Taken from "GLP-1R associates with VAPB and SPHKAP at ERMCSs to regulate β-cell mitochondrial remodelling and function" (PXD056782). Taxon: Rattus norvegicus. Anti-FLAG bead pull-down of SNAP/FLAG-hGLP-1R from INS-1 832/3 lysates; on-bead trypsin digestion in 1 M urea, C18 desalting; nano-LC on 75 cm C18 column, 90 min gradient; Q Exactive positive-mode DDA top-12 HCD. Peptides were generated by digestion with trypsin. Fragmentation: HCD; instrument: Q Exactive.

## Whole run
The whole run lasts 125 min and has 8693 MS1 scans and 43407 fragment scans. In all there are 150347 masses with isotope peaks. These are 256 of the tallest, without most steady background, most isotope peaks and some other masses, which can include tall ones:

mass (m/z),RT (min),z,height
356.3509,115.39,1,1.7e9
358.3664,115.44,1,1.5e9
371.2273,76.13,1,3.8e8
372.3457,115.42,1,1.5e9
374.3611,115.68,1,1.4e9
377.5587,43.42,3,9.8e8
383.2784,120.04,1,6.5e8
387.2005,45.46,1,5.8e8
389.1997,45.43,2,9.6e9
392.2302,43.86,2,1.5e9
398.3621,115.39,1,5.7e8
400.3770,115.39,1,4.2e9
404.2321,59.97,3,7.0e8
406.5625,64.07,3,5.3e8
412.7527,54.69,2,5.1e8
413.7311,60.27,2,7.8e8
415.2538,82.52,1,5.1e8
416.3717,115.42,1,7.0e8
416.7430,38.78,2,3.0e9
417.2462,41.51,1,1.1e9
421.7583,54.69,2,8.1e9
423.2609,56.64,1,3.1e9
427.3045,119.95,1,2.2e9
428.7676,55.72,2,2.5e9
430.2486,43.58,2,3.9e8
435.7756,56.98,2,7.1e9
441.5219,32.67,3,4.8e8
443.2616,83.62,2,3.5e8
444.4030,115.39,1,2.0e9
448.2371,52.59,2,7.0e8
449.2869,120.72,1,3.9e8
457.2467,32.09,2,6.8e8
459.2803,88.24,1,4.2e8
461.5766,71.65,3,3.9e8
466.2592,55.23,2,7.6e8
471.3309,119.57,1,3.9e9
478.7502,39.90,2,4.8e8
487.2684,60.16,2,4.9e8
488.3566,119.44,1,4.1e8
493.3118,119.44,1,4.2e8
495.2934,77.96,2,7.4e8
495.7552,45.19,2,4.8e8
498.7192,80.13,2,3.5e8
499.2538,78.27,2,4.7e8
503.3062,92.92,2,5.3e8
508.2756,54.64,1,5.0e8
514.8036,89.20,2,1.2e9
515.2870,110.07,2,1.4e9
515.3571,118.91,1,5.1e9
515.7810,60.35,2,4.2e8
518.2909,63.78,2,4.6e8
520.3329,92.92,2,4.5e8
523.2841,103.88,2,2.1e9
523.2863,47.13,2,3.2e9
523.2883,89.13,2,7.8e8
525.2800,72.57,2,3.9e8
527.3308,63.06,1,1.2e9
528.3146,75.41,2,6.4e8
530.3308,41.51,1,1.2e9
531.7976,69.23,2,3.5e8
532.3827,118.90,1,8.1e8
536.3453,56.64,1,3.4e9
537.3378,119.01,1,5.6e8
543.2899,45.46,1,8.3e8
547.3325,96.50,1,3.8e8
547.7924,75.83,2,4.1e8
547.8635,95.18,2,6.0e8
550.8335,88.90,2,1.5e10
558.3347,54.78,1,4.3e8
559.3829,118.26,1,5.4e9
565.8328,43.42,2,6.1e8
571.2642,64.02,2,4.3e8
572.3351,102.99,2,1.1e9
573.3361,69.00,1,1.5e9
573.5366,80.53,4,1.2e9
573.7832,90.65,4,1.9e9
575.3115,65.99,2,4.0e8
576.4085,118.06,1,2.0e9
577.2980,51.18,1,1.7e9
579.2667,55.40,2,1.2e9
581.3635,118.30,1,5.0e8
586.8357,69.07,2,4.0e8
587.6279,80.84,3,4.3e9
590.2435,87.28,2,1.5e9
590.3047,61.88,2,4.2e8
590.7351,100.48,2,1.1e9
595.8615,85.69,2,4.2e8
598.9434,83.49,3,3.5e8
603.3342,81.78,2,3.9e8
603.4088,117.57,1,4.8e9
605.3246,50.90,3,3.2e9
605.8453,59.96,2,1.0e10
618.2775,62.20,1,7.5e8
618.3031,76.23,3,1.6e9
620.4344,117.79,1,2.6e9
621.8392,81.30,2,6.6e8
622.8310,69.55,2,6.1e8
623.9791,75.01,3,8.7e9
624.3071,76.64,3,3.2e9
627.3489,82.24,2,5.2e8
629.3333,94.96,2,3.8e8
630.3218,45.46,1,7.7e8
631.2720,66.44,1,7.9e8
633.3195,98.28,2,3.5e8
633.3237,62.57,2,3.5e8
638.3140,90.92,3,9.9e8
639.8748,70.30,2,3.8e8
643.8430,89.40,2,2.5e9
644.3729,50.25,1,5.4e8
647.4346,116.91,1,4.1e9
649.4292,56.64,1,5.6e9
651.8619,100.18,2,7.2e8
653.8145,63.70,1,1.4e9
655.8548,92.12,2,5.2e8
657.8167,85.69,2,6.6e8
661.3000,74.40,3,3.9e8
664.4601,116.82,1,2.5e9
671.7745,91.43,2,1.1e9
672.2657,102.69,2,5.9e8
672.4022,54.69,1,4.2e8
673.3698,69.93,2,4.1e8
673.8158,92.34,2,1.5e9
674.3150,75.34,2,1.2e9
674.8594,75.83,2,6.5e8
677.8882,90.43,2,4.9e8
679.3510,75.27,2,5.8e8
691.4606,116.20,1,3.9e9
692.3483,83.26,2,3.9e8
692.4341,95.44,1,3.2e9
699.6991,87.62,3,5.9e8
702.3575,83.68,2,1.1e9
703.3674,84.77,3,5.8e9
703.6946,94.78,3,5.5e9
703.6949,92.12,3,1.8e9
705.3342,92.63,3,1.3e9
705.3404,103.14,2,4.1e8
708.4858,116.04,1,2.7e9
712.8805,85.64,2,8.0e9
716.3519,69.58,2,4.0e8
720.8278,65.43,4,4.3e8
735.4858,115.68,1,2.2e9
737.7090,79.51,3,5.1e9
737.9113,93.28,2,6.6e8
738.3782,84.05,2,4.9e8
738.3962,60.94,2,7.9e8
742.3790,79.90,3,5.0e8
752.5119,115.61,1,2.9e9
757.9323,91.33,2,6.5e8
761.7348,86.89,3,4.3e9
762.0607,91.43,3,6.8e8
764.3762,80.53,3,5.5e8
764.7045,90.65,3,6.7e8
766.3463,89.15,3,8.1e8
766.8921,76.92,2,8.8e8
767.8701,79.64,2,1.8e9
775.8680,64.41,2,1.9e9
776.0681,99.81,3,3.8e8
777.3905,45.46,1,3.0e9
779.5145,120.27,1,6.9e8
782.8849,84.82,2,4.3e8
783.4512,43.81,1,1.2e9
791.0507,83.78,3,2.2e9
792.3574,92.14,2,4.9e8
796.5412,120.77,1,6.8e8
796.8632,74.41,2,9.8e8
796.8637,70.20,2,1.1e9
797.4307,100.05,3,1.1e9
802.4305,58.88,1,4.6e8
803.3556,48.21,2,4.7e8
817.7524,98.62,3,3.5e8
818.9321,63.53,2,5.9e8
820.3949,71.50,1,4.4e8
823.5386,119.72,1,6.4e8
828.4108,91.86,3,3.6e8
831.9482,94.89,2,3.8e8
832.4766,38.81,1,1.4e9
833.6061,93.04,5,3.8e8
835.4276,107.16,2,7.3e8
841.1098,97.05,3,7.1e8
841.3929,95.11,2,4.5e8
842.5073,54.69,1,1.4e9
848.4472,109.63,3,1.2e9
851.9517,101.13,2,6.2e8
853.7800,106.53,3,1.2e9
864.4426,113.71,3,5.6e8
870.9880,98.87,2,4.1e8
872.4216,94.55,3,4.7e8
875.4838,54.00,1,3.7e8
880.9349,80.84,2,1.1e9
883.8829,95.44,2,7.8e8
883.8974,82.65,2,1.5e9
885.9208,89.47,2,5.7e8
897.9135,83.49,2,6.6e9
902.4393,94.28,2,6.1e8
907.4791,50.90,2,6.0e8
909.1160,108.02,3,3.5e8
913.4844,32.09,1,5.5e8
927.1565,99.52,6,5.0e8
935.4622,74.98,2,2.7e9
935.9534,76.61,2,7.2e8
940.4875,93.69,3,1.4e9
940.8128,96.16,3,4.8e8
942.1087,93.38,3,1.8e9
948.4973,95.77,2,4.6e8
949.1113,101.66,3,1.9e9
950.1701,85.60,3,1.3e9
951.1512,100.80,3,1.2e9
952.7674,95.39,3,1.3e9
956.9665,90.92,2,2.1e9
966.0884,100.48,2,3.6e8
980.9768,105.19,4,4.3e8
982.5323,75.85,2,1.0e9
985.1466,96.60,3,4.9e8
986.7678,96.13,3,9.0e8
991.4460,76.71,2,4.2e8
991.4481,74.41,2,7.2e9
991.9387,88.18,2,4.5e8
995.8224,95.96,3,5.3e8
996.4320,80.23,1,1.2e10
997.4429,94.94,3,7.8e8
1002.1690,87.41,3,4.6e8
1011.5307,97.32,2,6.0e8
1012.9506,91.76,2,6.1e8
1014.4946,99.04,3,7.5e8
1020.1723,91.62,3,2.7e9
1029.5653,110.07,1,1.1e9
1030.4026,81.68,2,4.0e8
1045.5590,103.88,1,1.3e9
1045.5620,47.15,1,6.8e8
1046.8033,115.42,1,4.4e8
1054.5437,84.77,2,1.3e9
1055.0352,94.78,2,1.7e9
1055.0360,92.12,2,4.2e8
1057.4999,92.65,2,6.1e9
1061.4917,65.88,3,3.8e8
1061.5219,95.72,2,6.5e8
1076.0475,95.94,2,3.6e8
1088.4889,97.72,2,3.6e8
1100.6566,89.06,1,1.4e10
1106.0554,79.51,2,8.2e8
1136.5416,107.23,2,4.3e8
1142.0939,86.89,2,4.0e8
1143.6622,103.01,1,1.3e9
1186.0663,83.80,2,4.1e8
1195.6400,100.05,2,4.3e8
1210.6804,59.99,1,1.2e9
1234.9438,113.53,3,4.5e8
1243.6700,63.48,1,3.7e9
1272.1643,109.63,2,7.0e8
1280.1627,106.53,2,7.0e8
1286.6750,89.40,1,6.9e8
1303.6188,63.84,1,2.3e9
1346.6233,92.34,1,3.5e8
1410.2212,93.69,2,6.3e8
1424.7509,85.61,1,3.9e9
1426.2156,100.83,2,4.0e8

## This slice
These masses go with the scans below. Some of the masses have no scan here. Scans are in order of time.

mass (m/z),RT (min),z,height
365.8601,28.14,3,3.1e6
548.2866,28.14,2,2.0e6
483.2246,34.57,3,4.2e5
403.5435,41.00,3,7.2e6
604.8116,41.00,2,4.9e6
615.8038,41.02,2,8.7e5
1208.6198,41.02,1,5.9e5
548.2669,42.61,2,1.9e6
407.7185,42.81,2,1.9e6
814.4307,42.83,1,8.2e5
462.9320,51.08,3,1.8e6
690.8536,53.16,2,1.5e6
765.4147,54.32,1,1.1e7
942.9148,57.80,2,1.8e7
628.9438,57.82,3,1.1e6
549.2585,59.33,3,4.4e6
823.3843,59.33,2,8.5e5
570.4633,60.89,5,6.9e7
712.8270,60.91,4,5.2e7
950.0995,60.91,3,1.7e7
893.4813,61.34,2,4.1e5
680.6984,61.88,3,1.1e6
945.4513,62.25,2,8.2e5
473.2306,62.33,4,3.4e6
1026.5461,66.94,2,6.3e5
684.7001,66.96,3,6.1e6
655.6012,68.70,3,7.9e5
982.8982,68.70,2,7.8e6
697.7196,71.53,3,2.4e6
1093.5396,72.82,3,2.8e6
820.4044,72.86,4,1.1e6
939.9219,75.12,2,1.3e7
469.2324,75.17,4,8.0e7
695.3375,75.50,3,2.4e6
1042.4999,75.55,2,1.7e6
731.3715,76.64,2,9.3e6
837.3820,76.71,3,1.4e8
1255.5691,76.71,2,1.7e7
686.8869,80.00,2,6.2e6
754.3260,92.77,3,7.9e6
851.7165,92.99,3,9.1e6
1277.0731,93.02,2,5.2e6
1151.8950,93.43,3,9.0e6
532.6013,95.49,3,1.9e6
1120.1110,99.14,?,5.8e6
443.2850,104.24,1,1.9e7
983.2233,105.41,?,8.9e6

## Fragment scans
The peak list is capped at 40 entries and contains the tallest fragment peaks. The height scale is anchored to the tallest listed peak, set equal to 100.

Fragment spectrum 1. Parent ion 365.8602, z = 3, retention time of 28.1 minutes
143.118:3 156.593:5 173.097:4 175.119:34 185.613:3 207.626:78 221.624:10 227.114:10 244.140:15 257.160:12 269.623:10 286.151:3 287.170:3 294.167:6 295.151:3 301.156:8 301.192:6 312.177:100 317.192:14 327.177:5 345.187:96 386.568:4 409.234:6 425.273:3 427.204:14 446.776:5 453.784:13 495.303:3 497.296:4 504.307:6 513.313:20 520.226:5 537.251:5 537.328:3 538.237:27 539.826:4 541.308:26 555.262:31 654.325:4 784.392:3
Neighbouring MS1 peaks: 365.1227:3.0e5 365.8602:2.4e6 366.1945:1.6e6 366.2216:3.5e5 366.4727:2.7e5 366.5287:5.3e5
Best match: SRTPVQDHR
Reliability: 99%
Peak assignments: {"y2(2+)": 156.593, "b3(2+)": 173.097, "y1": 175.119, "b4(2+)": 221.624, "b2-17": 227.114, "b2": 244.140, "y4-17(2+)": 269.623, "y2-18": 294.167, "y2-17": 295.151, "y2": 312.177, "a3": 317.192, "b3-18": 327.177, "b3": 345.187, "y3": 427.204, "a5": 513.313, "y4-18": 537.251, "y4-17": 538.237, "b5": 541.308, "y4": 555.262, "y5": 654.325, "b7": 784.392}

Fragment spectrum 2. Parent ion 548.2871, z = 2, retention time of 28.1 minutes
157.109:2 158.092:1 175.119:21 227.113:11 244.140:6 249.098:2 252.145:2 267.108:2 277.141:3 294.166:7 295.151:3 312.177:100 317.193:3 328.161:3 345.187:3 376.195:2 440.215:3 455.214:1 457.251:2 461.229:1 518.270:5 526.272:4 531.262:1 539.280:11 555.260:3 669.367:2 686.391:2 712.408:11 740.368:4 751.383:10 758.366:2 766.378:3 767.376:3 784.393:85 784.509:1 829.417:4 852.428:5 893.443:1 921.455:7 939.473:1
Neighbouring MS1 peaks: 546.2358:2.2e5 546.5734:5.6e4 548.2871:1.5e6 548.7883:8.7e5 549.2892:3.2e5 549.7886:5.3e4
Same neutral mass as scan 1, at another charge and at about the same time. Recurring here: scan 1's b2, b3, b7, y1, y2 and y4.
Best match: SRTPVQDHR
Reliability: 99%
Peak assignments: {"y1-18": 157.109, "y1-17": 158.092, "y1": 175.119, "b2-17": 227.113, "b2": 244.140, "y2-18": 294.166, "y2-17": 295.151, "y2": 312.177, "a3": 317.193, "b3-17": 328.161, "b3": 345.187, "y6(2+)": 376.195, "int. PVQD": 440.215, "b8(2+)": 461.229, "p-18(2+)": 539.280, "y4": 555.260, "b6": 669.367, "y6": 751.383, "b7-18": 766.378, "b7": 784.393, "y7": 852.428, "b8": 921.455}

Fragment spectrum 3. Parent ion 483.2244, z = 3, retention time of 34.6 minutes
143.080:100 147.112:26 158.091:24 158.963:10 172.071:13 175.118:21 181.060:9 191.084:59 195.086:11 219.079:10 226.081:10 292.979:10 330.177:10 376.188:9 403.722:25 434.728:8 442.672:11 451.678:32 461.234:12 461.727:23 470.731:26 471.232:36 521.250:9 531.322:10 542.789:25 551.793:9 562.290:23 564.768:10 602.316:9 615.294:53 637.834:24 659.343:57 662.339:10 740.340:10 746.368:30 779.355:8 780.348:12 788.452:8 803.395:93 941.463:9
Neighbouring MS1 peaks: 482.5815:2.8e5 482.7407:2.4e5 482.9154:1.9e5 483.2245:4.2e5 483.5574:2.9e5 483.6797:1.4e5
Best match: SMTSTHGSPSVNSR
Reliability: 99%
Peak assignments: {"y1-17": 158.091, "y1": 175.118, "a2": 191.084, "int. HG": 195.086, "b2": 219.079, "y6(2+)": 330.177, "y3": 376.188, "y9-18(2+)": 461.727, "y9(2+)": 470.731, "y10(2+)": 521.250, "y5": 562.290, "y11(2+)": 564.768, "y12(2+)": 615.294, "y6": 659.343, "y7": 746.368, "y8": 803.395}

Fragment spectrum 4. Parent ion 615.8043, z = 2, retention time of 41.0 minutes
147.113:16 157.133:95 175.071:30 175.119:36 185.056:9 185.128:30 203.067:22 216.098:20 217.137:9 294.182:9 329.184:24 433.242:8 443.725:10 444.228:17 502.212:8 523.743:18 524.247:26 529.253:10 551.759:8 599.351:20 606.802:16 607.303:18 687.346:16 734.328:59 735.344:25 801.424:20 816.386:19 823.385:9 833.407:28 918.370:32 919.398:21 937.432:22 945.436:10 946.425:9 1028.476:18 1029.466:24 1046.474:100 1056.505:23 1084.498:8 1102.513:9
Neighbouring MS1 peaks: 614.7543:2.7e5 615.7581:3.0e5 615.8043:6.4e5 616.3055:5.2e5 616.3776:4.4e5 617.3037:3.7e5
Best match: AITEEEKNFK with a sodium ion in place of a proton (+21.982 Da) (unlocalised)
Reliability: 90%
Peak assignments: {"y1": 147.113, "a2": 157.133, "b2": 185.128, "y2": 294.182, "y8(2+)": 523.743, "p-18(2+)": 606.802, "p-18(2+) 13C": 607.303, "y5": 687.346, "y6": 816.386, "b7": 823.385, "b8": 937.432, "y7": 945.436, "y8-18": 1028.476, "y8-17": 1029.466, "y8": 1046.474, "a9": 1056.505, "b9": 1084.498}

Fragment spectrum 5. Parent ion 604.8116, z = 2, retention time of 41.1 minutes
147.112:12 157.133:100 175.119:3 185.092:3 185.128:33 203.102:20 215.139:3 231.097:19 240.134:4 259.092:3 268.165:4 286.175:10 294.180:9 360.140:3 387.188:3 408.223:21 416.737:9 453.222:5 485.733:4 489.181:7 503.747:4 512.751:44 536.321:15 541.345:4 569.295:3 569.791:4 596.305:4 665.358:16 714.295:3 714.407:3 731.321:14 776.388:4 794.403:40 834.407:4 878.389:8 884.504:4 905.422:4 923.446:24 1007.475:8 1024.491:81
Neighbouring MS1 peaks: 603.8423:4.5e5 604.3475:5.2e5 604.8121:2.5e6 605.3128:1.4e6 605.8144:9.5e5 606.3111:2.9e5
Relative to scan 4, this peptide measures about 21.99 Da lighter. The peaks in common include scan 4's b2, y1 and y2. Shifted by that mass, divided by the ion's charge: that scan's y5 to 665.358, y6 to 794.403, y7 to 923.446, y8 to 1024.491, y8(2+) to 512.751.
Best match: AITEEEKNFK
Reliability: 99%
Peak assignments: {"y1": 147.112, "a2": 157.133, "b2": 185.128, "int. TE-28": 203.102, "int. IT": 215.139, "int. TE": 231.097, "int. EE": 259.092, "b3-18": 268.165, "b3": 286.175, "y2": 294.180, "int. TEE": 360.140, "int. EEK": 387.188, "y3": 408.223, "y7-18(2+)": 453.222, "int. TEEE": 489.181, "y8-18(2+)": 503.747, "y8(2+)": 512.751, "y4": 536.321, "y9(2+)": 569.295, "y9(2+) 13C": 569.791, "y5": 665.358, "y6-18": 776.388, "y6": 794.403, "y7": 923.446, "y8-17": 1007.475, "y8": 1024.491}

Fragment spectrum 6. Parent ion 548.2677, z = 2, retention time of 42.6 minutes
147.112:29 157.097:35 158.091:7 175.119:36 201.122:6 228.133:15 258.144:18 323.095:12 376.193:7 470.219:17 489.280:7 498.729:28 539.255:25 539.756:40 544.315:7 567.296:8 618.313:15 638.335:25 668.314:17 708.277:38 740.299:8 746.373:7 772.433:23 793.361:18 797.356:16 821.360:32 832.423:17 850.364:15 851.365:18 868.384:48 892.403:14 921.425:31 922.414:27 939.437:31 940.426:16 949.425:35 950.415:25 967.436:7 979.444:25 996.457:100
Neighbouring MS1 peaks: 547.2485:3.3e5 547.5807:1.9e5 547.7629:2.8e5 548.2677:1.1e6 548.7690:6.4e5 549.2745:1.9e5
Best match: VGAAEEELQK, carrying a sodium ion in place of a proton (+21.982 Da) at an undetermined site
Reliability: 90%
Peak assignments: {"y1": 147.112, "b2": 157.097, "b3": 228.133, "y2-17": 258.144, "y8(2+)": 470.219, "y9(2+)": 498.729, "p-18(2+)": 539.255, "p-17(2+)": 539.756, "y5": 668.314, "b7": 708.277, "a8": 793.361, "y6": 797.356, "b8": 821.360, "y7-17": 851.365, "y7": 868.384, "y8-18": 921.425, "y8-17": 922.414, "y8": 939.437, "b9": 949.425, "y9-17": 979.444, "y9": 996.457}

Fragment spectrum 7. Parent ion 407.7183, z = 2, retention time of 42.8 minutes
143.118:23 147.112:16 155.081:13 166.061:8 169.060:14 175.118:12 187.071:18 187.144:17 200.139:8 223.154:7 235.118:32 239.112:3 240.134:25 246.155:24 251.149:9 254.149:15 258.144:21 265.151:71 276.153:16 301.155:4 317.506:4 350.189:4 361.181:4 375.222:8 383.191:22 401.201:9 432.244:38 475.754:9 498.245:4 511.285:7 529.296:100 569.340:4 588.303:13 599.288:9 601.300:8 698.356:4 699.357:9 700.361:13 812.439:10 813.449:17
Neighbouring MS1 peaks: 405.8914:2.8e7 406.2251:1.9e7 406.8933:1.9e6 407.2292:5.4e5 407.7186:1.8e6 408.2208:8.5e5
Best match: EGVPGVEK
Reliability: 99%
Peak assignments: {"y1": 147.112, "int. PG": 155.081, "b2-18": 169.060, "b2": 187.071, "int. GVP": 254.149, "a3": 258.144, "y5(2+)": 265.151, "y2": 276.153, "y3": 375.222, "b4": 383.191, "y4": 432.244, "y5-18": 511.285, "y5": 529.296}

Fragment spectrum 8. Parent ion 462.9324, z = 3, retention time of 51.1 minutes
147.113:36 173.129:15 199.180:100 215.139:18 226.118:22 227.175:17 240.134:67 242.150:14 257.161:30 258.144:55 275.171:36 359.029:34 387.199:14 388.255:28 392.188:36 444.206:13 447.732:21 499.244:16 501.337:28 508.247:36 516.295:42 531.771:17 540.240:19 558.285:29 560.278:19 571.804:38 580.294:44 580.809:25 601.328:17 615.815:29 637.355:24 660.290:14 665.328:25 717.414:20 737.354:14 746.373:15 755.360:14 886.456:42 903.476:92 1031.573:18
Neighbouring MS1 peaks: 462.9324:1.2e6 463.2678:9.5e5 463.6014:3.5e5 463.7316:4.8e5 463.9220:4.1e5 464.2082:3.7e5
Best match: LIEKGETDLIQK
Reliability: 99%
Peak assignments: {"y1": 147.113, "a2": 199.180, "b2": 227.175, "int. IQ": 242.150, "y2-18": 257.161, "y2-17": 258.144, "y2": 275.171, "y3": 388.255, "int. EKGE": 444.206, "y4": 501.337, "y9(2+)": 516.295, "y10-18(2+)": 571.804, "y10(2+)": 580.809, "y11(2+)": 637.355, "y6": 717.414, "b8": 886.456, "y8": 903.476, "y9": 1031.573}

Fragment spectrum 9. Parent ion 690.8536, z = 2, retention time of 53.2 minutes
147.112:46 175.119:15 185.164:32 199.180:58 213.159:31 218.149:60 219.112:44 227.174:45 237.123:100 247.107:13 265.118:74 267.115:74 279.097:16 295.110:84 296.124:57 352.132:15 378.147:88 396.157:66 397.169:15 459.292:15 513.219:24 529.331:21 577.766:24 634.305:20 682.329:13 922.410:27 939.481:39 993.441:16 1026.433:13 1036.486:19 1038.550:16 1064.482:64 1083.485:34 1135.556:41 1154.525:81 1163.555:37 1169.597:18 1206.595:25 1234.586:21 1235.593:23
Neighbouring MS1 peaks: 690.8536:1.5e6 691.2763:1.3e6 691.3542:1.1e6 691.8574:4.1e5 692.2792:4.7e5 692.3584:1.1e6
Best match: LLATEQEDAAVAK + a sodium ion in place of a proton (+21.982 Da) (site open)
Reliability: 90%
Peak assignments: {"y1": 147.112, "a2": 199.180, "y2": 218.149, "b2": 227.174, "y5": 459.292, "y11(2+)": 577.766, "y12(2+)": 634.305, "b8": 922.410, "b9": 993.441, "a10": 1036.486, "b10": 1064.482, "y10": 1083.485, "a11": 1135.556, "y11": 1154.525, "b11": 1163.555, "a12": 1206.595, "b12": 1234.586, "b12 13C": 1235.593}

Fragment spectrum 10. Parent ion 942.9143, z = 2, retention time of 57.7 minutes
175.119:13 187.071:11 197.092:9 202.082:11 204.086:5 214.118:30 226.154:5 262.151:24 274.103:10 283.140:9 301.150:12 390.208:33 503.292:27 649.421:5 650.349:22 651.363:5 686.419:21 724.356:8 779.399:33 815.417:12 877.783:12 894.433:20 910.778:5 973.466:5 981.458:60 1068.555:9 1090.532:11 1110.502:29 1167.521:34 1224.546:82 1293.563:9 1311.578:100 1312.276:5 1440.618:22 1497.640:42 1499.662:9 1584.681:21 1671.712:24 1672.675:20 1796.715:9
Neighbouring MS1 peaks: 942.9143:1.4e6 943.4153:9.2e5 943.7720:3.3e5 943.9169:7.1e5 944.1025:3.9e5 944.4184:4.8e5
Best match: VNSSGESGGESDEFLQSR
Reliability: 99%
Peak assignments: {"y1": 175.119, "int. GE": 187.071, "b2-17": 197.092, "int. NS": 202.082, "b2": 214.118, "y2": 262.151, "int. SGE": 274.103, "b3-18": 283.140, "b3": 301.150, "y3": 390.208, "y4": 503.292, "y6": 779.399, "y7": 894.433, "y8": 981.458, "y9": 1110.502, "y10": 1167.521, "y11": 1224.546, "y12-18": 1293.563, "y12": 1311.578, "y13": 1440.618, "y14": 1497.640, "y15": 1584.681, "y16": 1671.712}

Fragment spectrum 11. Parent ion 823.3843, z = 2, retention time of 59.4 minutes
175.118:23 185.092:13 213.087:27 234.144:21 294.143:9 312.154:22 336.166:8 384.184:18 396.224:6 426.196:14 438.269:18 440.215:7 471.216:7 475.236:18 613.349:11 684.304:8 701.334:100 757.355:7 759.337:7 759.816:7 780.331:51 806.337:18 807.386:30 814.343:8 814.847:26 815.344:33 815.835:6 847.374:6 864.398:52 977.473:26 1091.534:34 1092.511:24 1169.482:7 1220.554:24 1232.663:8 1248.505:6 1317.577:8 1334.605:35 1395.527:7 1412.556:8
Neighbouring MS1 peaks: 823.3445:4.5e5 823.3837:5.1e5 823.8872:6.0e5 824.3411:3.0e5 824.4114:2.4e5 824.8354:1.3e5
Best match: DPVNENLYPEHYR
Reliability: 99%
Peak assignments: {"y1": 175.118, "a2": 185.092, "b2": 213.087, "b3-18": 294.143, "b3": 312.154, "b4": 426.196, "int. PVNE": 440.215, "int. NENL": 471.216, "y3": 475.236, "y5-17": 684.304, "y5": 701.334, "y12-17(2+)": 757.355, "y6-17": 847.374, "y6": 864.398, "y7": 977.473, "y8": 1091.534, "y9": 1220.554, "y10-17": 1317.577, "y10": 1334.605}

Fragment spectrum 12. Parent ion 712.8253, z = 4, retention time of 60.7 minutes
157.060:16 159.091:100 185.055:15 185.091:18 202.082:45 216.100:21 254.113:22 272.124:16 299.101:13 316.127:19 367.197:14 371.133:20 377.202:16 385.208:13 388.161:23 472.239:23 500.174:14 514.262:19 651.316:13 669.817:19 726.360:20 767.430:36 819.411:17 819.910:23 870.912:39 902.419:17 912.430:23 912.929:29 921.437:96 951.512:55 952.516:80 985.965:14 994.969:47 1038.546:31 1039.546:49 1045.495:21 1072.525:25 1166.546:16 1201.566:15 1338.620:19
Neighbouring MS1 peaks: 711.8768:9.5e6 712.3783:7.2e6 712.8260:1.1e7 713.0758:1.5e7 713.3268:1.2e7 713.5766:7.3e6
Best match: SNWEAGNTFTCSVLHEGLHNHHTEK
Reliability: 99%
Peak assignments: {"imm W": 159.091, "b2-17": 185.055, "b2": 202.082, "int. WE": 316.127, "b3-17": 371.133, "y3": 377.202, "b3": 388.161, "b4-17": 500.174, "y4": 514.262, "y5": 651.316, "y11(2+)": 669.817, "y12(2+)": 726.360, "y14(2+)": 819.411, "y14(2+) 13C": 819.910, "y15(2+)": 870.912, "y7": 902.419, "y16-18(2+)": 912.430, "y16-17(2+)": 912.929, "y16(2+)": 921.437, "y17-18(2+)": 985.965, "y17(2+)": 994.969, "y18(2+)": 1045.495, "y9": 1072.525, "y21(2+)": 1166.546, "y10": 1201.566, "y11": 1338.620}
Another precursor seems to contribute: SPSLSPSPPSPIEK (2+, m/z 711.88): b2 185.091, b3 272.124, b4 385.208, b5 472.239, y7 767.430, y9 951.512, y10 1038.546

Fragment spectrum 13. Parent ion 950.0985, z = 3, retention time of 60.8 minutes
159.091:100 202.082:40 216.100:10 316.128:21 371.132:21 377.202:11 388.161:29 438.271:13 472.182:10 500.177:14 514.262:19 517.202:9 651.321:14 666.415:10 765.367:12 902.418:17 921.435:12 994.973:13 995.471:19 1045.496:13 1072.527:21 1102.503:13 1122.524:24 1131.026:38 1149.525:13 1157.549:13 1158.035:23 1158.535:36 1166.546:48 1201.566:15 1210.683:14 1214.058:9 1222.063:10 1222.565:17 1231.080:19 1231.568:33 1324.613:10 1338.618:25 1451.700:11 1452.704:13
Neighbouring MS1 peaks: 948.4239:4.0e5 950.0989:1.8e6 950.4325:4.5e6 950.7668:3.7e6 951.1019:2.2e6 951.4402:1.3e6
Same neutral mass as scan 12, at another charge and at about the same time. Shared peaks include that scan's y7, y9, y10, y11, y16(2+), y17(2+), y18(2+) and y21(2+).
Best match: SNWEAGNTFTCSVLHEGLHNHHTEK
Reliability: 99%
Peak assignments: {"imm W": 159.091, "b2": 202.082, "int. WE": 316.128, "b3-17": 371.132, "y3": 377.202, "b3": 388.161, "b4-17": 500.177, "y4": 514.262, "b4": 517.202, "y5": 651.321, "y6": 765.367, "y7": 902.418, "y16(2+)": 921.435, "y17(2+)": 994.973, "y17(2+) 13C": 995.471, "y18(2+)": 1045.496, "y9": 1072.527, "y19(2+)": 1102.503, "y20-17(2+)": 1122.524, "y20(2+)": 1131.026, "y21-18(2+)": 1157.549, "y21-17(2+)": 1158.035, "y21-17(2+) 13C": 1158.535, "y21(2+)": 1166.546, "y10": 1201.566, "y22-18(2+)": 1222.063, "y22-17(2+)": 1222.565, "y22(2+)": 1231.080, "y11": 1338.618, "y12": 1451.700, "y12 13C": 1452.704}

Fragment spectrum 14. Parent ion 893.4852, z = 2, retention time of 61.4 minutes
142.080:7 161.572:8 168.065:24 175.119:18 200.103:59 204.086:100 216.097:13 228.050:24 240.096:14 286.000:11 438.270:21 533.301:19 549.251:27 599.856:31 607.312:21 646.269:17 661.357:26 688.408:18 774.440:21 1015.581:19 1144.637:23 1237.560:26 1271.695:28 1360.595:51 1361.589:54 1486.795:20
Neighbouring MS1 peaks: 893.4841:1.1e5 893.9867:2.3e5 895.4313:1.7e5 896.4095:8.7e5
Best match: AQVSQQQQLLQSTAVR selected as M+1
Reliability: 99%
Peak assignments: {"y1": 175.119, "b2": 200.103, "y5": 533.301, "y6": 661.357, "y7": 774.440, "y9": 1015.581, "y11": 1271.695, "y13": 1486.795}

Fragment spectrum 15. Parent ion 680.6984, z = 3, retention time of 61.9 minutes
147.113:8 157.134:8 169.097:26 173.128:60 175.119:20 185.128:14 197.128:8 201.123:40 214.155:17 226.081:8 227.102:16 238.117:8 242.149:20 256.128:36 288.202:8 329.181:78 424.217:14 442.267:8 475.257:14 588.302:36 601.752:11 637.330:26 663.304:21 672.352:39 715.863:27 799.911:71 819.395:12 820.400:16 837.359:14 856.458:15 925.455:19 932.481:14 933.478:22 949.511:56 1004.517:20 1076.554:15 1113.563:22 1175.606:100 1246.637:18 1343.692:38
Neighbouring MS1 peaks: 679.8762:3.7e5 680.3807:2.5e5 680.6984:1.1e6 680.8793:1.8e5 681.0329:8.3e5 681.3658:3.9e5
Best match: SLQLPASPAPEPSTRPTYK
Reliability: 99%
Peak assignments: {"y1": 147.113, "int. PA": 169.097, "a2": 173.128, "b2": 201.123, "int. LQ-28": 214.155, "int. PE": 227.102, "int. PAS-18": 238.117, "int. LQ": 242.149, "int. PAS": 256.128, "b3": 329.181, "int. PASPA": 424.217, "b4": 442.267, "y8(2+)": 475.257, "y10(2+)": 588.302, "y12(2+)": 672.352, "y13(2+)": 715.863, "y15(2+)": 799.911, "y16(2+)": 856.458, "y8-17": 932.481, "y8": 949.511, "y10": 1175.606, "y11": 1246.637, "y12": 1343.692}

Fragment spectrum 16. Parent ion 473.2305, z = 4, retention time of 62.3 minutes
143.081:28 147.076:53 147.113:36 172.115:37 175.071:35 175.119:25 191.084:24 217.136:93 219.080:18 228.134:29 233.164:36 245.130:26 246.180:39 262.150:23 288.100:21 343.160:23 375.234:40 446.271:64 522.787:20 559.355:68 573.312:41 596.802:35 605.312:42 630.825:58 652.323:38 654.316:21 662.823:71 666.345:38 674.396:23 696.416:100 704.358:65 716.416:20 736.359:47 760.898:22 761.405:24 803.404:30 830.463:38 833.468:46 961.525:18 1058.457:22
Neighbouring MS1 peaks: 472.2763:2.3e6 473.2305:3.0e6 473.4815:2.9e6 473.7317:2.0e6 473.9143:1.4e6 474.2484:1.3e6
Best match: SSMLFDTM[Oxidation]QHHLALSR
Reliability: 99%
Peak assignments: {"a2": 147.076, "b2": 175.071, "y1": 175.119, "int. SM-28": 191.084, "int. ML-28": 217.136, "int. SM": 219.080, "int. ML": 245.130, "y2": 262.150, "b3-18": 288.100, "y3": 375.234, "y4": 446.271, "y5": 559.355, "y10-64(2+)": 573.312, "y10-17(2+)": 596.802, "y10(2+)": 605.312, "y11-64(2+)": 630.825, "y11-17(2+)": 654.316, "y11(2+)": 662.823, "y6": 696.416, "y12-64(2+)": 704.358, "y12(2+)": 736.359, "y7": 833.468, "y8": 961.525}

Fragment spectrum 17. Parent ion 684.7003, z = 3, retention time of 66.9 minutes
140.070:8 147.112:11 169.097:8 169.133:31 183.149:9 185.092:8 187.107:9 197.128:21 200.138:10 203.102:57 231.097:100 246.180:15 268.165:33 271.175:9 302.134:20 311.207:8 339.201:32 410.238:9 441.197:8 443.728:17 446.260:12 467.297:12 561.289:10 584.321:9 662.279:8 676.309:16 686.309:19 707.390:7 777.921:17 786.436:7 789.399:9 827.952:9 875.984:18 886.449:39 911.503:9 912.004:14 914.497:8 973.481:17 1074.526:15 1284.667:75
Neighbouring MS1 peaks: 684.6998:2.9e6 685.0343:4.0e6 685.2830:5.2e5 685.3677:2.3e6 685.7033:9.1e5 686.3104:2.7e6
Best match: TEAPVAAKPLTSPLDDAEVK
Reliability: 99%
Peak assignments: {"y1": 147.112, "int. AP": 169.097, "int. PV-28": 169.133, "int. SP": 185.092, "int. PV": 197.128, "int. AK": 200.138, "a2": 203.102, "b2": 231.097, "y2": 246.180, "int. APV": 268.165, "int. AAK": 271.175, "b3": 302.134, "int. APVA": 339.201, "int. PLDD": 441.197, "y8(2+)": 443.728, "y4": 446.260, "int. PVAAK": 467.297, "y5": 561.289, "y17(3+)": 584.321, "y6": 676.309, "y15(2+)": 777.921, "y7": 789.399, "y17(2+)": 875.984, "y8": 886.449, "y18(2+)": 911.503, "y18(2+) 13C": 912.004, "y9": 973.481, "y10": 1074.526, "y12": 1284.667}

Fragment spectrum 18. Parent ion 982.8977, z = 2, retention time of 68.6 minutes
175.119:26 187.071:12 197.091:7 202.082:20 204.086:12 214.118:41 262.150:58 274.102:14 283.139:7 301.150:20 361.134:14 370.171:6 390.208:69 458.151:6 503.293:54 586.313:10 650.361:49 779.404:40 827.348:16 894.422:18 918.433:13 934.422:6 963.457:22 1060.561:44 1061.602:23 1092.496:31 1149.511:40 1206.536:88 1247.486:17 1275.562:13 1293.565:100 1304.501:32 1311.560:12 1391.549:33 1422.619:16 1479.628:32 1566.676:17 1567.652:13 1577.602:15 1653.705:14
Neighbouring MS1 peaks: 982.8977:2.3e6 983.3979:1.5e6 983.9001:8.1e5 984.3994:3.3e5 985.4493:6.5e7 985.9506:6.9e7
Compared with scan 10, this peptide measures about 79.97 Da heavier. The peaks in common include scan 10's b2, b3, y1, y2, y3, y4, y6 and y7. Shifted by that mass: that scan's y10 to 1247.486, y11 to 1304.501, y12 to 1391.549, y14 to 1577.602.
Best match: VNSSGESGGES[Phospho]DEFLQSR
Reliability: 99%
Peak assignments: {"y1": 175.119, "int. GE": 187.071, "b2-17": 197.091, "int. NS": 202.082, "b2": 214.118, "y2": 262.150, "int. SGE": 274.102, "b3-18": 283.139, "b3": 301.150, "int. SSGE": 361.134, "b4-18": 370.171, "y3": 390.208, "y4": 503.293, "y5": 650.361, "y6": 779.404, "y16-98(2+)": 827.348, "y7": 894.422, "y8-98": 963.457, "y9-98": 1092.496, "y10-98": 1149.511, "y11-98": 1206.536, "y10": 1247.486, "y12-98": 1293.565, "y11": 1304.501, "y12": 1391.549, "y13-98": 1422.619, "y14-98": 1479.628, "y15-98": 1566.676, "y14": 1577.602, "y16-98": 1653.705}

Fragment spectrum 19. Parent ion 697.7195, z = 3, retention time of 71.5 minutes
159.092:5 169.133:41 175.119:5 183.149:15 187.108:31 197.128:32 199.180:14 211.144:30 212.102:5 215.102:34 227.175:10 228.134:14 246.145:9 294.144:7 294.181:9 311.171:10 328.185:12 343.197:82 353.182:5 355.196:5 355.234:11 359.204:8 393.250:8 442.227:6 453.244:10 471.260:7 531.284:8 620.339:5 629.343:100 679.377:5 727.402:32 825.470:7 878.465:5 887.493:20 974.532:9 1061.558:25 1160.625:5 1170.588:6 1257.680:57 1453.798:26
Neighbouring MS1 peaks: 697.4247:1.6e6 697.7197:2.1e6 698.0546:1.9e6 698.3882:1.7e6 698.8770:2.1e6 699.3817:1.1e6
Best match: DVLNPVPVPVSSPTTTKPSR
Reliability: 99%
Peak assignments: {"int. PV-28": 169.133, "y1": 175.119, "a2": 187.108, "int. PV": 197.128, "int. NP": 212.102, "b2": 215.102, "int. LN": 228.134, "int. PVP": 294.181, "int. NPV": 311.171, "b3": 328.185, "y3": 359.204, "int. PVPV": 393.250, "b4": 442.227, "y10(2+)": 531.284, "b6-18": 620.339, "y12(2+)": 629.343, "y14(2+)": 727.402, "y16(2+)": 825.470, "y8": 887.493, "y9": 974.532, "y10": 1061.558, "y11": 1160.625, "y12": 1257.680, "y14": 1453.798}

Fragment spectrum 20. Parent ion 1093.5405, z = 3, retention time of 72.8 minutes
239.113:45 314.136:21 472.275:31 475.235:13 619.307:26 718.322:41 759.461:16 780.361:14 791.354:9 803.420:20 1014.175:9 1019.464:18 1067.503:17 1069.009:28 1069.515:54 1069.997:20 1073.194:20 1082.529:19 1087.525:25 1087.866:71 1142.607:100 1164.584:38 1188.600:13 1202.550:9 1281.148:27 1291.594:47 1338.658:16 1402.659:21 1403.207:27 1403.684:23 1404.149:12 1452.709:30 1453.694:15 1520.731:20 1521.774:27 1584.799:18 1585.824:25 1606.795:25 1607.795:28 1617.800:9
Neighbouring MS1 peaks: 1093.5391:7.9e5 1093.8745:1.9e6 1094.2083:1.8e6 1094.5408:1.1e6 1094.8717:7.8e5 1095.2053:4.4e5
Best match: not identified

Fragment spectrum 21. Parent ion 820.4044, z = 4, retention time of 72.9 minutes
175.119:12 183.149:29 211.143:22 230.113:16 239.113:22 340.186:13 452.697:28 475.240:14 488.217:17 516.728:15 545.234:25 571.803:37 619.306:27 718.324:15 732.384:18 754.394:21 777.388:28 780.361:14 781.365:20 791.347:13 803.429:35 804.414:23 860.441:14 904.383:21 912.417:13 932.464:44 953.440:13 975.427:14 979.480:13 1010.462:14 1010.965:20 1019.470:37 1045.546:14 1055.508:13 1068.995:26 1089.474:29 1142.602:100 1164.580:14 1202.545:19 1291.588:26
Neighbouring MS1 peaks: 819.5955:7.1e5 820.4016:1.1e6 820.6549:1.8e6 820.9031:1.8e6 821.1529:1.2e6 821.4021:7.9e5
Best match: not identified

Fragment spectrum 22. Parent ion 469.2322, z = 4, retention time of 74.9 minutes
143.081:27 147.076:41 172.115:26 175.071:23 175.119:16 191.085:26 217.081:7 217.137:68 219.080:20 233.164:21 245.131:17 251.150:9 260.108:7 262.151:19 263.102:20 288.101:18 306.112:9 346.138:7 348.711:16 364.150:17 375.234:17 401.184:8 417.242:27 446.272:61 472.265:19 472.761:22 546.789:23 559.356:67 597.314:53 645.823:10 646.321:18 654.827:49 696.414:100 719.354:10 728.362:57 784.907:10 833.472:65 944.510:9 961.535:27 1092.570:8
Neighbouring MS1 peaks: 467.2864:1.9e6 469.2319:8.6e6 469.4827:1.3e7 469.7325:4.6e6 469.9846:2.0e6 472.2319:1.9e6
Relative to scan 16, the neutral mass is about 15.99 Da lighter. Shared peaks include that scan's y1, y2, y3, y4, y5, y6, y7 and y8. Moved by the same mass, divided by the ion's charge: scan 16's y10(2+) to 597.314, y11(2+) to 654.827, y12(2+) to 728.362.
Best match: SSMLFDTMQHHLALSR
Reliability: 99%
Peak assignments: {"a2": 147.076, "b2": 175.071, "y1": 175.119, "int. SM-28": 191.085, "int. DT": 217.081, "int. ML-28": 217.137, "int. SM": 219.080, "int. ML": 245.131, "int. HL": 251.150, "int. MQ": 260.108, "y2": 262.151, "int. FD": 263.102, "b3-18": 288.101, "b3": 306.112, "int. FDT-18": 346.138, "y6(2+)": 348.711, "int. FDT": 364.150, "y3": 375.234, "b4-18": 401.184, "y7(2+)": 417.242, "y4": 446.272, "y8-18(2+)": 472.265, "y8-17(2+)": 472.761, "y9(2+)": 546.789, "y5": 559.356, "y10(2+)": 597.314, "y11-18(2+)": 645.823, "y11(2+)": 654.827, "y6": 696.414, "y12-18(2+)": 719.354, "y12(2+)": 728.362, "y13(2+)": 784.907, "y7": 833.472, "y8-17": 944.510, "y8": 961.535, "y9": 1092.570}

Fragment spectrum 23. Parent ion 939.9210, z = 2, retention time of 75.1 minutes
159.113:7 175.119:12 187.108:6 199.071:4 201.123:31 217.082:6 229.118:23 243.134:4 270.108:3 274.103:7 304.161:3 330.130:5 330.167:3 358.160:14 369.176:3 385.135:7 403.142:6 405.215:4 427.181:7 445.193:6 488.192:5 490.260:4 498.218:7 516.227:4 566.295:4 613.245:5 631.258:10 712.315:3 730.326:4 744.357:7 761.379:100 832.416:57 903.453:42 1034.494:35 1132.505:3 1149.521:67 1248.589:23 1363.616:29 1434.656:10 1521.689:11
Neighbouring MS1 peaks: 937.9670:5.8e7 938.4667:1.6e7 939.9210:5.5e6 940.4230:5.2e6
Best match: DLESADVDMAAPSSSVER
Reliability: 99%
Peak assignments: {"int. SV-28": 159.113, "y1": 175.119, "int. SV": 187.108, "int. ES-18": 199.071, "a2": 201.123, "int. ES": 217.082, "b2": 229.118, "int. LE": 243.134, "int. SAD": 274.103, "y2": 304.161, "int. DVD": 330.130, "a3": 330.167, "b3": 358.160, "b4-18": 427.181, "b4": 445.193, "y4": 490.260, "b5-18": 498.218, "b5": 516.227, "b6-18": 613.245, "b6": 631.258, "b7-18": 712.315, "b7": 730.326, "y7-17": 744.357, "y7": 761.379, "y8": 832.416, "y9": 903.453, "y10": 1034.494, "y11-17": 1132.505, "y11": 1149.521, "y12": 1248.589, "y13": 1363.616, "y14": 1434.656, "y15": 1521.689}

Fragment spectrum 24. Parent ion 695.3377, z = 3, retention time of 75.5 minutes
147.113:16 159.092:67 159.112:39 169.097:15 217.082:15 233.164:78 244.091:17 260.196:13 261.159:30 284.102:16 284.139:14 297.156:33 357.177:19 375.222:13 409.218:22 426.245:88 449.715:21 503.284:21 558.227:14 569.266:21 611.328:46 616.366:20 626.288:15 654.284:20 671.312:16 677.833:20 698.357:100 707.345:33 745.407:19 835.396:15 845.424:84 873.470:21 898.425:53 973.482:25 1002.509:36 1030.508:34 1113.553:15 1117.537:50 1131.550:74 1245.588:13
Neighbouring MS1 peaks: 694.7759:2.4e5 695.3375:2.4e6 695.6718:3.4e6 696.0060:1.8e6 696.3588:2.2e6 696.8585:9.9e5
Best match: GAWNELPAQSGQFSGQPGPR
Reliability: 99%
Peak assignments: {"imm W": 159.092, "int. PA": 169.097, "int. NE": 244.091, "int. PAQ": 297.156, "int. NEL": 357.177, "y4-17": 409.218, "y4": 426.245, "b5": 558.227, "int. PAQSGQ": 569.266, "y6": 611.328, "b6-17": 654.284, "b6": 671.312, "y7": 698.357, "y14(2+)": 707.345, "y8": 845.424, "y9": 973.482, "y10": 1030.508, "y11": 1117.537, "y12": 1245.588}

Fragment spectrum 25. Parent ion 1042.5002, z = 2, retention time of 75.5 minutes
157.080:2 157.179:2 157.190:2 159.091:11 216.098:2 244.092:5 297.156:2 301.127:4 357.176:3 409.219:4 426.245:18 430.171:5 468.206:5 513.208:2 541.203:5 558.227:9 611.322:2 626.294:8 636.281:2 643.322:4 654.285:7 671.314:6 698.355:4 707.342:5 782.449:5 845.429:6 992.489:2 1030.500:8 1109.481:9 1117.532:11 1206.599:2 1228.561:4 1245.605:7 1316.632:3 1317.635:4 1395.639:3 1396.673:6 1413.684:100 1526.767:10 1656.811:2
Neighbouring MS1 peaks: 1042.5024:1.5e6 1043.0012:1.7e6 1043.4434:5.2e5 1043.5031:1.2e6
The same neutral mass as scan 24, in a different charge state and at about the same time. The peaks in common include that scan's y4, y6, y7, y8, y10, y11, y12 and y14(2+).
Best match: GAWNELPAQSGQFSGQPGPR
Reliability: 99%
Peak assignments: {"imm W": 159.091, "int. QS": 216.098, "int. NE": 244.092, "int. PAQ": 297.156, "int. WN": 301.127, "int. NEL": 357.176, "y4-17": 409.219, "y4": 426.245, "int. WNE": 430.171, "b5-17": 541.203, "b5": 558.227, "y6": 611.322, "a6": 643.322, "b6-17": 654.285, "b6": 671.314, "y7": 698.355, "y14(2+)": 707.342, "y8": 845.429, "y10": 1030.500, "y11": 1117.532, "y12-17": 1228.561, "y12": 1245.605, "y13": 1316.632, "y13 13C": 1317.635, "y14-17": 1396.673, "y14": 1413.684, "y15": 1526.767}

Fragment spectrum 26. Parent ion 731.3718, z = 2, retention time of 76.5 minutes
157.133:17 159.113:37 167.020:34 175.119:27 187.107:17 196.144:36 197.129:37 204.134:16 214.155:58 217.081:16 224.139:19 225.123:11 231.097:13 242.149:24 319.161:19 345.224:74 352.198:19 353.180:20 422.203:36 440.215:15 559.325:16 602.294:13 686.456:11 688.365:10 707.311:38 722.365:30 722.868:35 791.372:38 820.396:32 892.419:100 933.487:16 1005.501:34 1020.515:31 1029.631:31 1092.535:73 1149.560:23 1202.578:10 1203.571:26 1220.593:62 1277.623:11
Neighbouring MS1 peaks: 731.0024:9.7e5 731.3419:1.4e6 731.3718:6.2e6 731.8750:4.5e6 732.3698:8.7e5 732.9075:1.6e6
Best match: QIQSLTCEVDGLR
Reliability: 99%
Peak assignments: {"y1": 175.119, "a2": 214.155, "b2-18": 224.139, "b2-17": 225.123, "b2": 242.149, "y3": 345.224, "b3-18": 352.198, "b3-17": 353.180, "b4-17": 440.215, "y5": 559.325, "y6": 688.365, "p-18(2+)": 722.365, "p-18(2+) 13C": 722.868, "y7": 791.372, "y8": 892.419, "y9": 1005.501, "y10": 1092.535, "y11-18": 1202.578, "y11-17": 1203.571, "y11": 1220.593}

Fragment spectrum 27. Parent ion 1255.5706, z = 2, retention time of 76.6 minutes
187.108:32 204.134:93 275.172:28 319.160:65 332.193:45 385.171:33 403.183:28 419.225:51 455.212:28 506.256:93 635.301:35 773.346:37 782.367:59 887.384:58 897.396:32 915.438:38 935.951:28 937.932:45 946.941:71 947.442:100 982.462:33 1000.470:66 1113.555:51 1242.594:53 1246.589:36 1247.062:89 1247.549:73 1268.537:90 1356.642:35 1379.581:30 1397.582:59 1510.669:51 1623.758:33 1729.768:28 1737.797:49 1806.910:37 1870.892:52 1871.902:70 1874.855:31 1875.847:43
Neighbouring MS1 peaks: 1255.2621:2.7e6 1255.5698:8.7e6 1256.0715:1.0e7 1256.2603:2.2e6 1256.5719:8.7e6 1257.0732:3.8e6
Best match: EIETYHNLLEGGQEDFESSGAGK
Reliability: 99%
Peak assignments: {"y2-17": 187.108, "y2": 204.134, "y3": 275.172, "y4": 332.193, "y5": 419.225, "b4-18": 455.212, "y6": 506.256, "y7": 635.301, "b6": 773.346, "y8": 782.367, "b7": 887.384, "y9": 897.396, "y18(2+)": 937.932, "b8-18": 982.462, "b8": 1000.470, "b9": 1113.555, "b10": 1242.594, "p-17(2+)": 1247.062, "y13": 1268.537, "b12": 1356.642, "y14-18": 1379.581, "y14": 1397.582, "y15": 1510.669, "y16": 1623.758, "y17": 1737.797, "y18": 1874.855, "b16": 1875.847}

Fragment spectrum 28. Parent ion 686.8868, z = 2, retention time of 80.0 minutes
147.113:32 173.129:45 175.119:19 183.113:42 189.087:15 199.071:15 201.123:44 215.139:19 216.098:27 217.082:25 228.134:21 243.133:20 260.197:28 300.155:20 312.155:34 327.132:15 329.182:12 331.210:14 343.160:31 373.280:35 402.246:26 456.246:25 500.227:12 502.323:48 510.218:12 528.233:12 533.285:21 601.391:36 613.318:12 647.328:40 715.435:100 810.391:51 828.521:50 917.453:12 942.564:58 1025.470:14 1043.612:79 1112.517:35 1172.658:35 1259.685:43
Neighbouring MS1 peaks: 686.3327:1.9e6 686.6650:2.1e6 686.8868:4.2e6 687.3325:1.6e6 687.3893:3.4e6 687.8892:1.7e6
Best match: LSETNLNVELLK
Reliability: 99%
Peak assignments: {"y1": 147.113, "a2": 173.129, "b2-18": 183.113, "int. SE-28": 189.087, "int. SE-18": 199.071, "b2": 201.123, "int. TN": 216.098, "int. SE": 217.082, "int. NL": 228.134, "y2": 260.197, "b3-18": 312.155, "int. TNL": 329.182, "int. NVE": 343.160, "y3": 373.280, "int. LNVE": 456.246, "y4": 502.323, "b5-17": 528.233, "y5": 601.391, "y6": 715.435, "y7": 828.521, "y8": 942.564, "y9": 1043.612, "y10": 1172.658, "y11": 1259.685}
Another precursor seems to contribute: LEGMLSQSVSSQYNMAGVR (3+, m/z 686.33): y1 175.119, b2 243.133, b3 300.155, y3 331.210, y4 402.246, y5 533.285, y6 647.328, y7 810.391, y10 1112.517

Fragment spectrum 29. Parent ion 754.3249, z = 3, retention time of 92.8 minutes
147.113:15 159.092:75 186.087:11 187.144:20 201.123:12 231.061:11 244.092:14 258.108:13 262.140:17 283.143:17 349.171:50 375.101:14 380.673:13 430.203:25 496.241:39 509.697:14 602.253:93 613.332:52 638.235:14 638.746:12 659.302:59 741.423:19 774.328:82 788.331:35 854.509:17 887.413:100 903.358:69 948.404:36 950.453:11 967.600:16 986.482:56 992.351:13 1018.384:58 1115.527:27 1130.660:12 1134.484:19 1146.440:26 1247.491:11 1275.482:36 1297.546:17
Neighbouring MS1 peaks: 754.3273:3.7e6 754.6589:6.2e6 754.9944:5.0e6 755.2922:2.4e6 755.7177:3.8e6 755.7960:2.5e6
Best match: GRTDGDWDDQEVLDYFSDK
Reliability: 99%
Peak assignments: {"y1": 147.113, "imm W": 159.092, "int. DD": 231.061, "int. DQ": 244.092, "int. QE": 258.108, "y2": 262.140, "y3": 349.171, "b4": 430.203, "y4": 496.241, "b9(2+)": 509.697, "b6": 602.253, "y5": 659.302, "y6": 774.328, "b7": 788.331, "y7": 887.413, "b8": 903.358, "y8": 986.482, "b9": 1018.384, "y9": 1115.527, "b10": 1146.440, "a11": 1247.491, "b11": 1275.482}

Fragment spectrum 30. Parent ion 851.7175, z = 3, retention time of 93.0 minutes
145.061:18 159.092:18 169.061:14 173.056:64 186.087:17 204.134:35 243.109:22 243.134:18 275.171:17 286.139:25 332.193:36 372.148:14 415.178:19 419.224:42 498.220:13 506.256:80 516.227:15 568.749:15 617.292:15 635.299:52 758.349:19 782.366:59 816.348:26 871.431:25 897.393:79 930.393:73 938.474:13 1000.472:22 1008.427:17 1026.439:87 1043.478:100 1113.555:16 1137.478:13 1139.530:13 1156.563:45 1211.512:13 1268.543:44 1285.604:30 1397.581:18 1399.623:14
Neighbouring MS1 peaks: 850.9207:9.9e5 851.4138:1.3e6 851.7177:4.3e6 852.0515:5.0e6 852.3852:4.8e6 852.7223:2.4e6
Compared with scan 27, this peptide measures about 43.00 Da heavier. Recurring here: scan 27's y4, y5, y6, y7, y8, y9, y13 and y14. Moved by the same mass: scan 27's b6 to 816.348, b7 to 930.393, b8 to 1043.478, b9 to 1156.563, b10 to 1285.604.
Best match: [Carbamyl]-EIETYHNLLEGGQEDFESSGAGK
Reliability: 90%
Peak assignments: {"a1": 145.061, "b1": 173.056, "int. GQ": 186.087, "y2": 204.134, "int. GGQ": 243.109, "int. IE": 243.134, "y3": 275.171, "b2": 286.139, "y4": 332.193, "int. EGGQ": 372.148, "b3": 415.178, "y5": 419.224, "b4-18": 498.220, "y6": 506.256, "b4": 516.227, "y11-18(2+)": 568.749, "y7-18": 617.292, "y7": 635.299, "y8": 782.366, "b6": 816.348, "y9": 897.393, "b7": 930.393, "y10-18": 1008.427, "y10": 1026.439, "b8": 1043.478, "y11-17": 1137.478, "b9-17": 1139.530, "b9": 1156.563, "y12": 1211.512, "y13": 1268.543, "b10": 1285.604, "y14": 1397.581}

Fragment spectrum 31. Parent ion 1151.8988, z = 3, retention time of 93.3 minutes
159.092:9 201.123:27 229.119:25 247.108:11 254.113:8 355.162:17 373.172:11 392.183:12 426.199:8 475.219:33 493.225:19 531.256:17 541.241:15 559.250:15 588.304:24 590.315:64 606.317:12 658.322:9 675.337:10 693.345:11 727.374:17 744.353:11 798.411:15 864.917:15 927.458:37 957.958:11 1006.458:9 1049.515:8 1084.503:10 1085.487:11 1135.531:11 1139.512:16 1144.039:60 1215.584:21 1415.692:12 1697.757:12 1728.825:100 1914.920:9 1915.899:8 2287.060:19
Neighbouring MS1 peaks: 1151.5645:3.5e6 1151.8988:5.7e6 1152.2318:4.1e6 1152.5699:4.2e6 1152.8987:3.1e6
Best match: no peptide assigned

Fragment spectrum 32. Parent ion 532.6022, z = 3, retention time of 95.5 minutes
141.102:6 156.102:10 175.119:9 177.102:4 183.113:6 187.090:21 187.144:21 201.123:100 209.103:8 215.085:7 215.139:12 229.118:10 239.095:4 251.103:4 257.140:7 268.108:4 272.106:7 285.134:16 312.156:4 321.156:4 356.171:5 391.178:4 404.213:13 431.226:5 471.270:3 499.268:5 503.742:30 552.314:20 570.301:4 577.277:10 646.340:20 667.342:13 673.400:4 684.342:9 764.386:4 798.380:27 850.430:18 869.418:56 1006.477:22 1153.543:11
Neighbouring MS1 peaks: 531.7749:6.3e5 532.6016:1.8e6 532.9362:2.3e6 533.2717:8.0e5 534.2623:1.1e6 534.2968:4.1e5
Best match: DITLFHAMDTLYR
Reliability: 99%
Peak assignments: {"y1": 175.119, "int. IT-28": 187.144, "a2": 201.123, "int. HA": 209.103, "int. IT": 215.139, "b2": 229.118, "int. FH-28": 257.140, "int. FH": 285.134, "b3-18": 312.156, "y2-17": 321.156, "int. FHA": 356.171, "y6-17(2+)": 391.178, "int. TLFH": 499.268, "y8(2+)": 503.742, "y4": 552.314, "y9(2+)": 577.277, "y5": 667.342, "y11(2+)": 684.342, "y6": 798.380, "y7": 869.418, "y8": 1006.477, "y9": 1153.543}

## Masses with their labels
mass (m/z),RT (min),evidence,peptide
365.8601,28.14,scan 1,SRTPVQDHR
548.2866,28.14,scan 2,SRTPVQDHR
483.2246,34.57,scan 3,SMTSTHGSPSVNSR
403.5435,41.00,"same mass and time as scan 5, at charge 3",AITEEEKNFK
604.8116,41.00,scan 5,AITEEEKNFK
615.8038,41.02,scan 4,"AITEEEKNFK plus a sodium ion in place of a proton (+21.982 Da), site not determined"
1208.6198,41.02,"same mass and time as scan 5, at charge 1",AITEEEKNFK
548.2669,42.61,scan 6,VGAAEEELQK + a sodium ion in place of a proton (+21.982 Da) (site open)
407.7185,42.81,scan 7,EGVPGVEK
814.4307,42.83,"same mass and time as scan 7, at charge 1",EGVPGVEK
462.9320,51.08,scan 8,LIEKGETDLIQK
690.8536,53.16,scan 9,LLATEQEDAAVAK with a sodium ion in place of a proton (+21.982 Da); the site is not settled
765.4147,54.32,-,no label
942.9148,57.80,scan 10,VNSSGESGGESDEFLQSR
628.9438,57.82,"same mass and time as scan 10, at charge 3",VNSSGESGGESDEFLQSR
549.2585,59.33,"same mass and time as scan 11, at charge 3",DPVNENLYPEHYR
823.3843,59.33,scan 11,DPVNENLYPEHYR
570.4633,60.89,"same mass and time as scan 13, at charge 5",SNWEAGNTFTCSVLHEGLHNHHTEK
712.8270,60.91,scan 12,SNWEAGNTFTCSVLHEGLHNHHTEK
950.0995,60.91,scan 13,SNWEAGNTFTCSVLHEGLHNHHTEK
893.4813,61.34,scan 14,AQVSQQQQLLQSTAVR selected as M+1
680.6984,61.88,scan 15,SLQLPASPAPEPSTRPTYK
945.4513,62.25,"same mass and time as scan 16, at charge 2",SSMLFDTM[Oxidation]QHHLALSR
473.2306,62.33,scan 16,SSMLFDTM[Oxidation]QHHLALSR
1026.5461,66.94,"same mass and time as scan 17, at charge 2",TEAPVAAKPLTSPLDDAEVK
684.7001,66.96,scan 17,TEAPVAAKPLTSPLDDAEVK
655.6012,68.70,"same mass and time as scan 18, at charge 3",VNSSGESGGES[Phospho]DEFLQSR
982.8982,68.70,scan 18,VNSSGESGGES[Phospho]DEFLQSR
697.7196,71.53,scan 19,DVLNPVPVPVSSPTTTKPSR
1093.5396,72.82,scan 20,no label
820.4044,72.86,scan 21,no label
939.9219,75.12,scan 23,DLESADVDMAAPSSSVER
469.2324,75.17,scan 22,SSMLFDTMQHHLALSR
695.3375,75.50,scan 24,GAWNELPAQSGQFSGQPGPR
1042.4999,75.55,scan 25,GAWNELPAQSGQFSGQPGPR
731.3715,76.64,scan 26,QIQSLTCEVDGLR
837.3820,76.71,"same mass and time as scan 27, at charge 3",EIETYHNLLEGGQEDFESSGAGK
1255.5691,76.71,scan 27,EIETYHNLLEGGQEDFESSGAGK
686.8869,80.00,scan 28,LSETNLNVELLK
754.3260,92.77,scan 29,GRTDGDWDDQEVLDYFSDK
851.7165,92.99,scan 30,[Carbamyl]-EIETYHNLLEGGQEDFESSGAGK
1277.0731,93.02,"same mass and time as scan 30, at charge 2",[Carbamyl]-EIETYHNLLEGGQEDFESSGAGK
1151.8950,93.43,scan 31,no label
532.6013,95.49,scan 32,DITLFHAMDTLYR
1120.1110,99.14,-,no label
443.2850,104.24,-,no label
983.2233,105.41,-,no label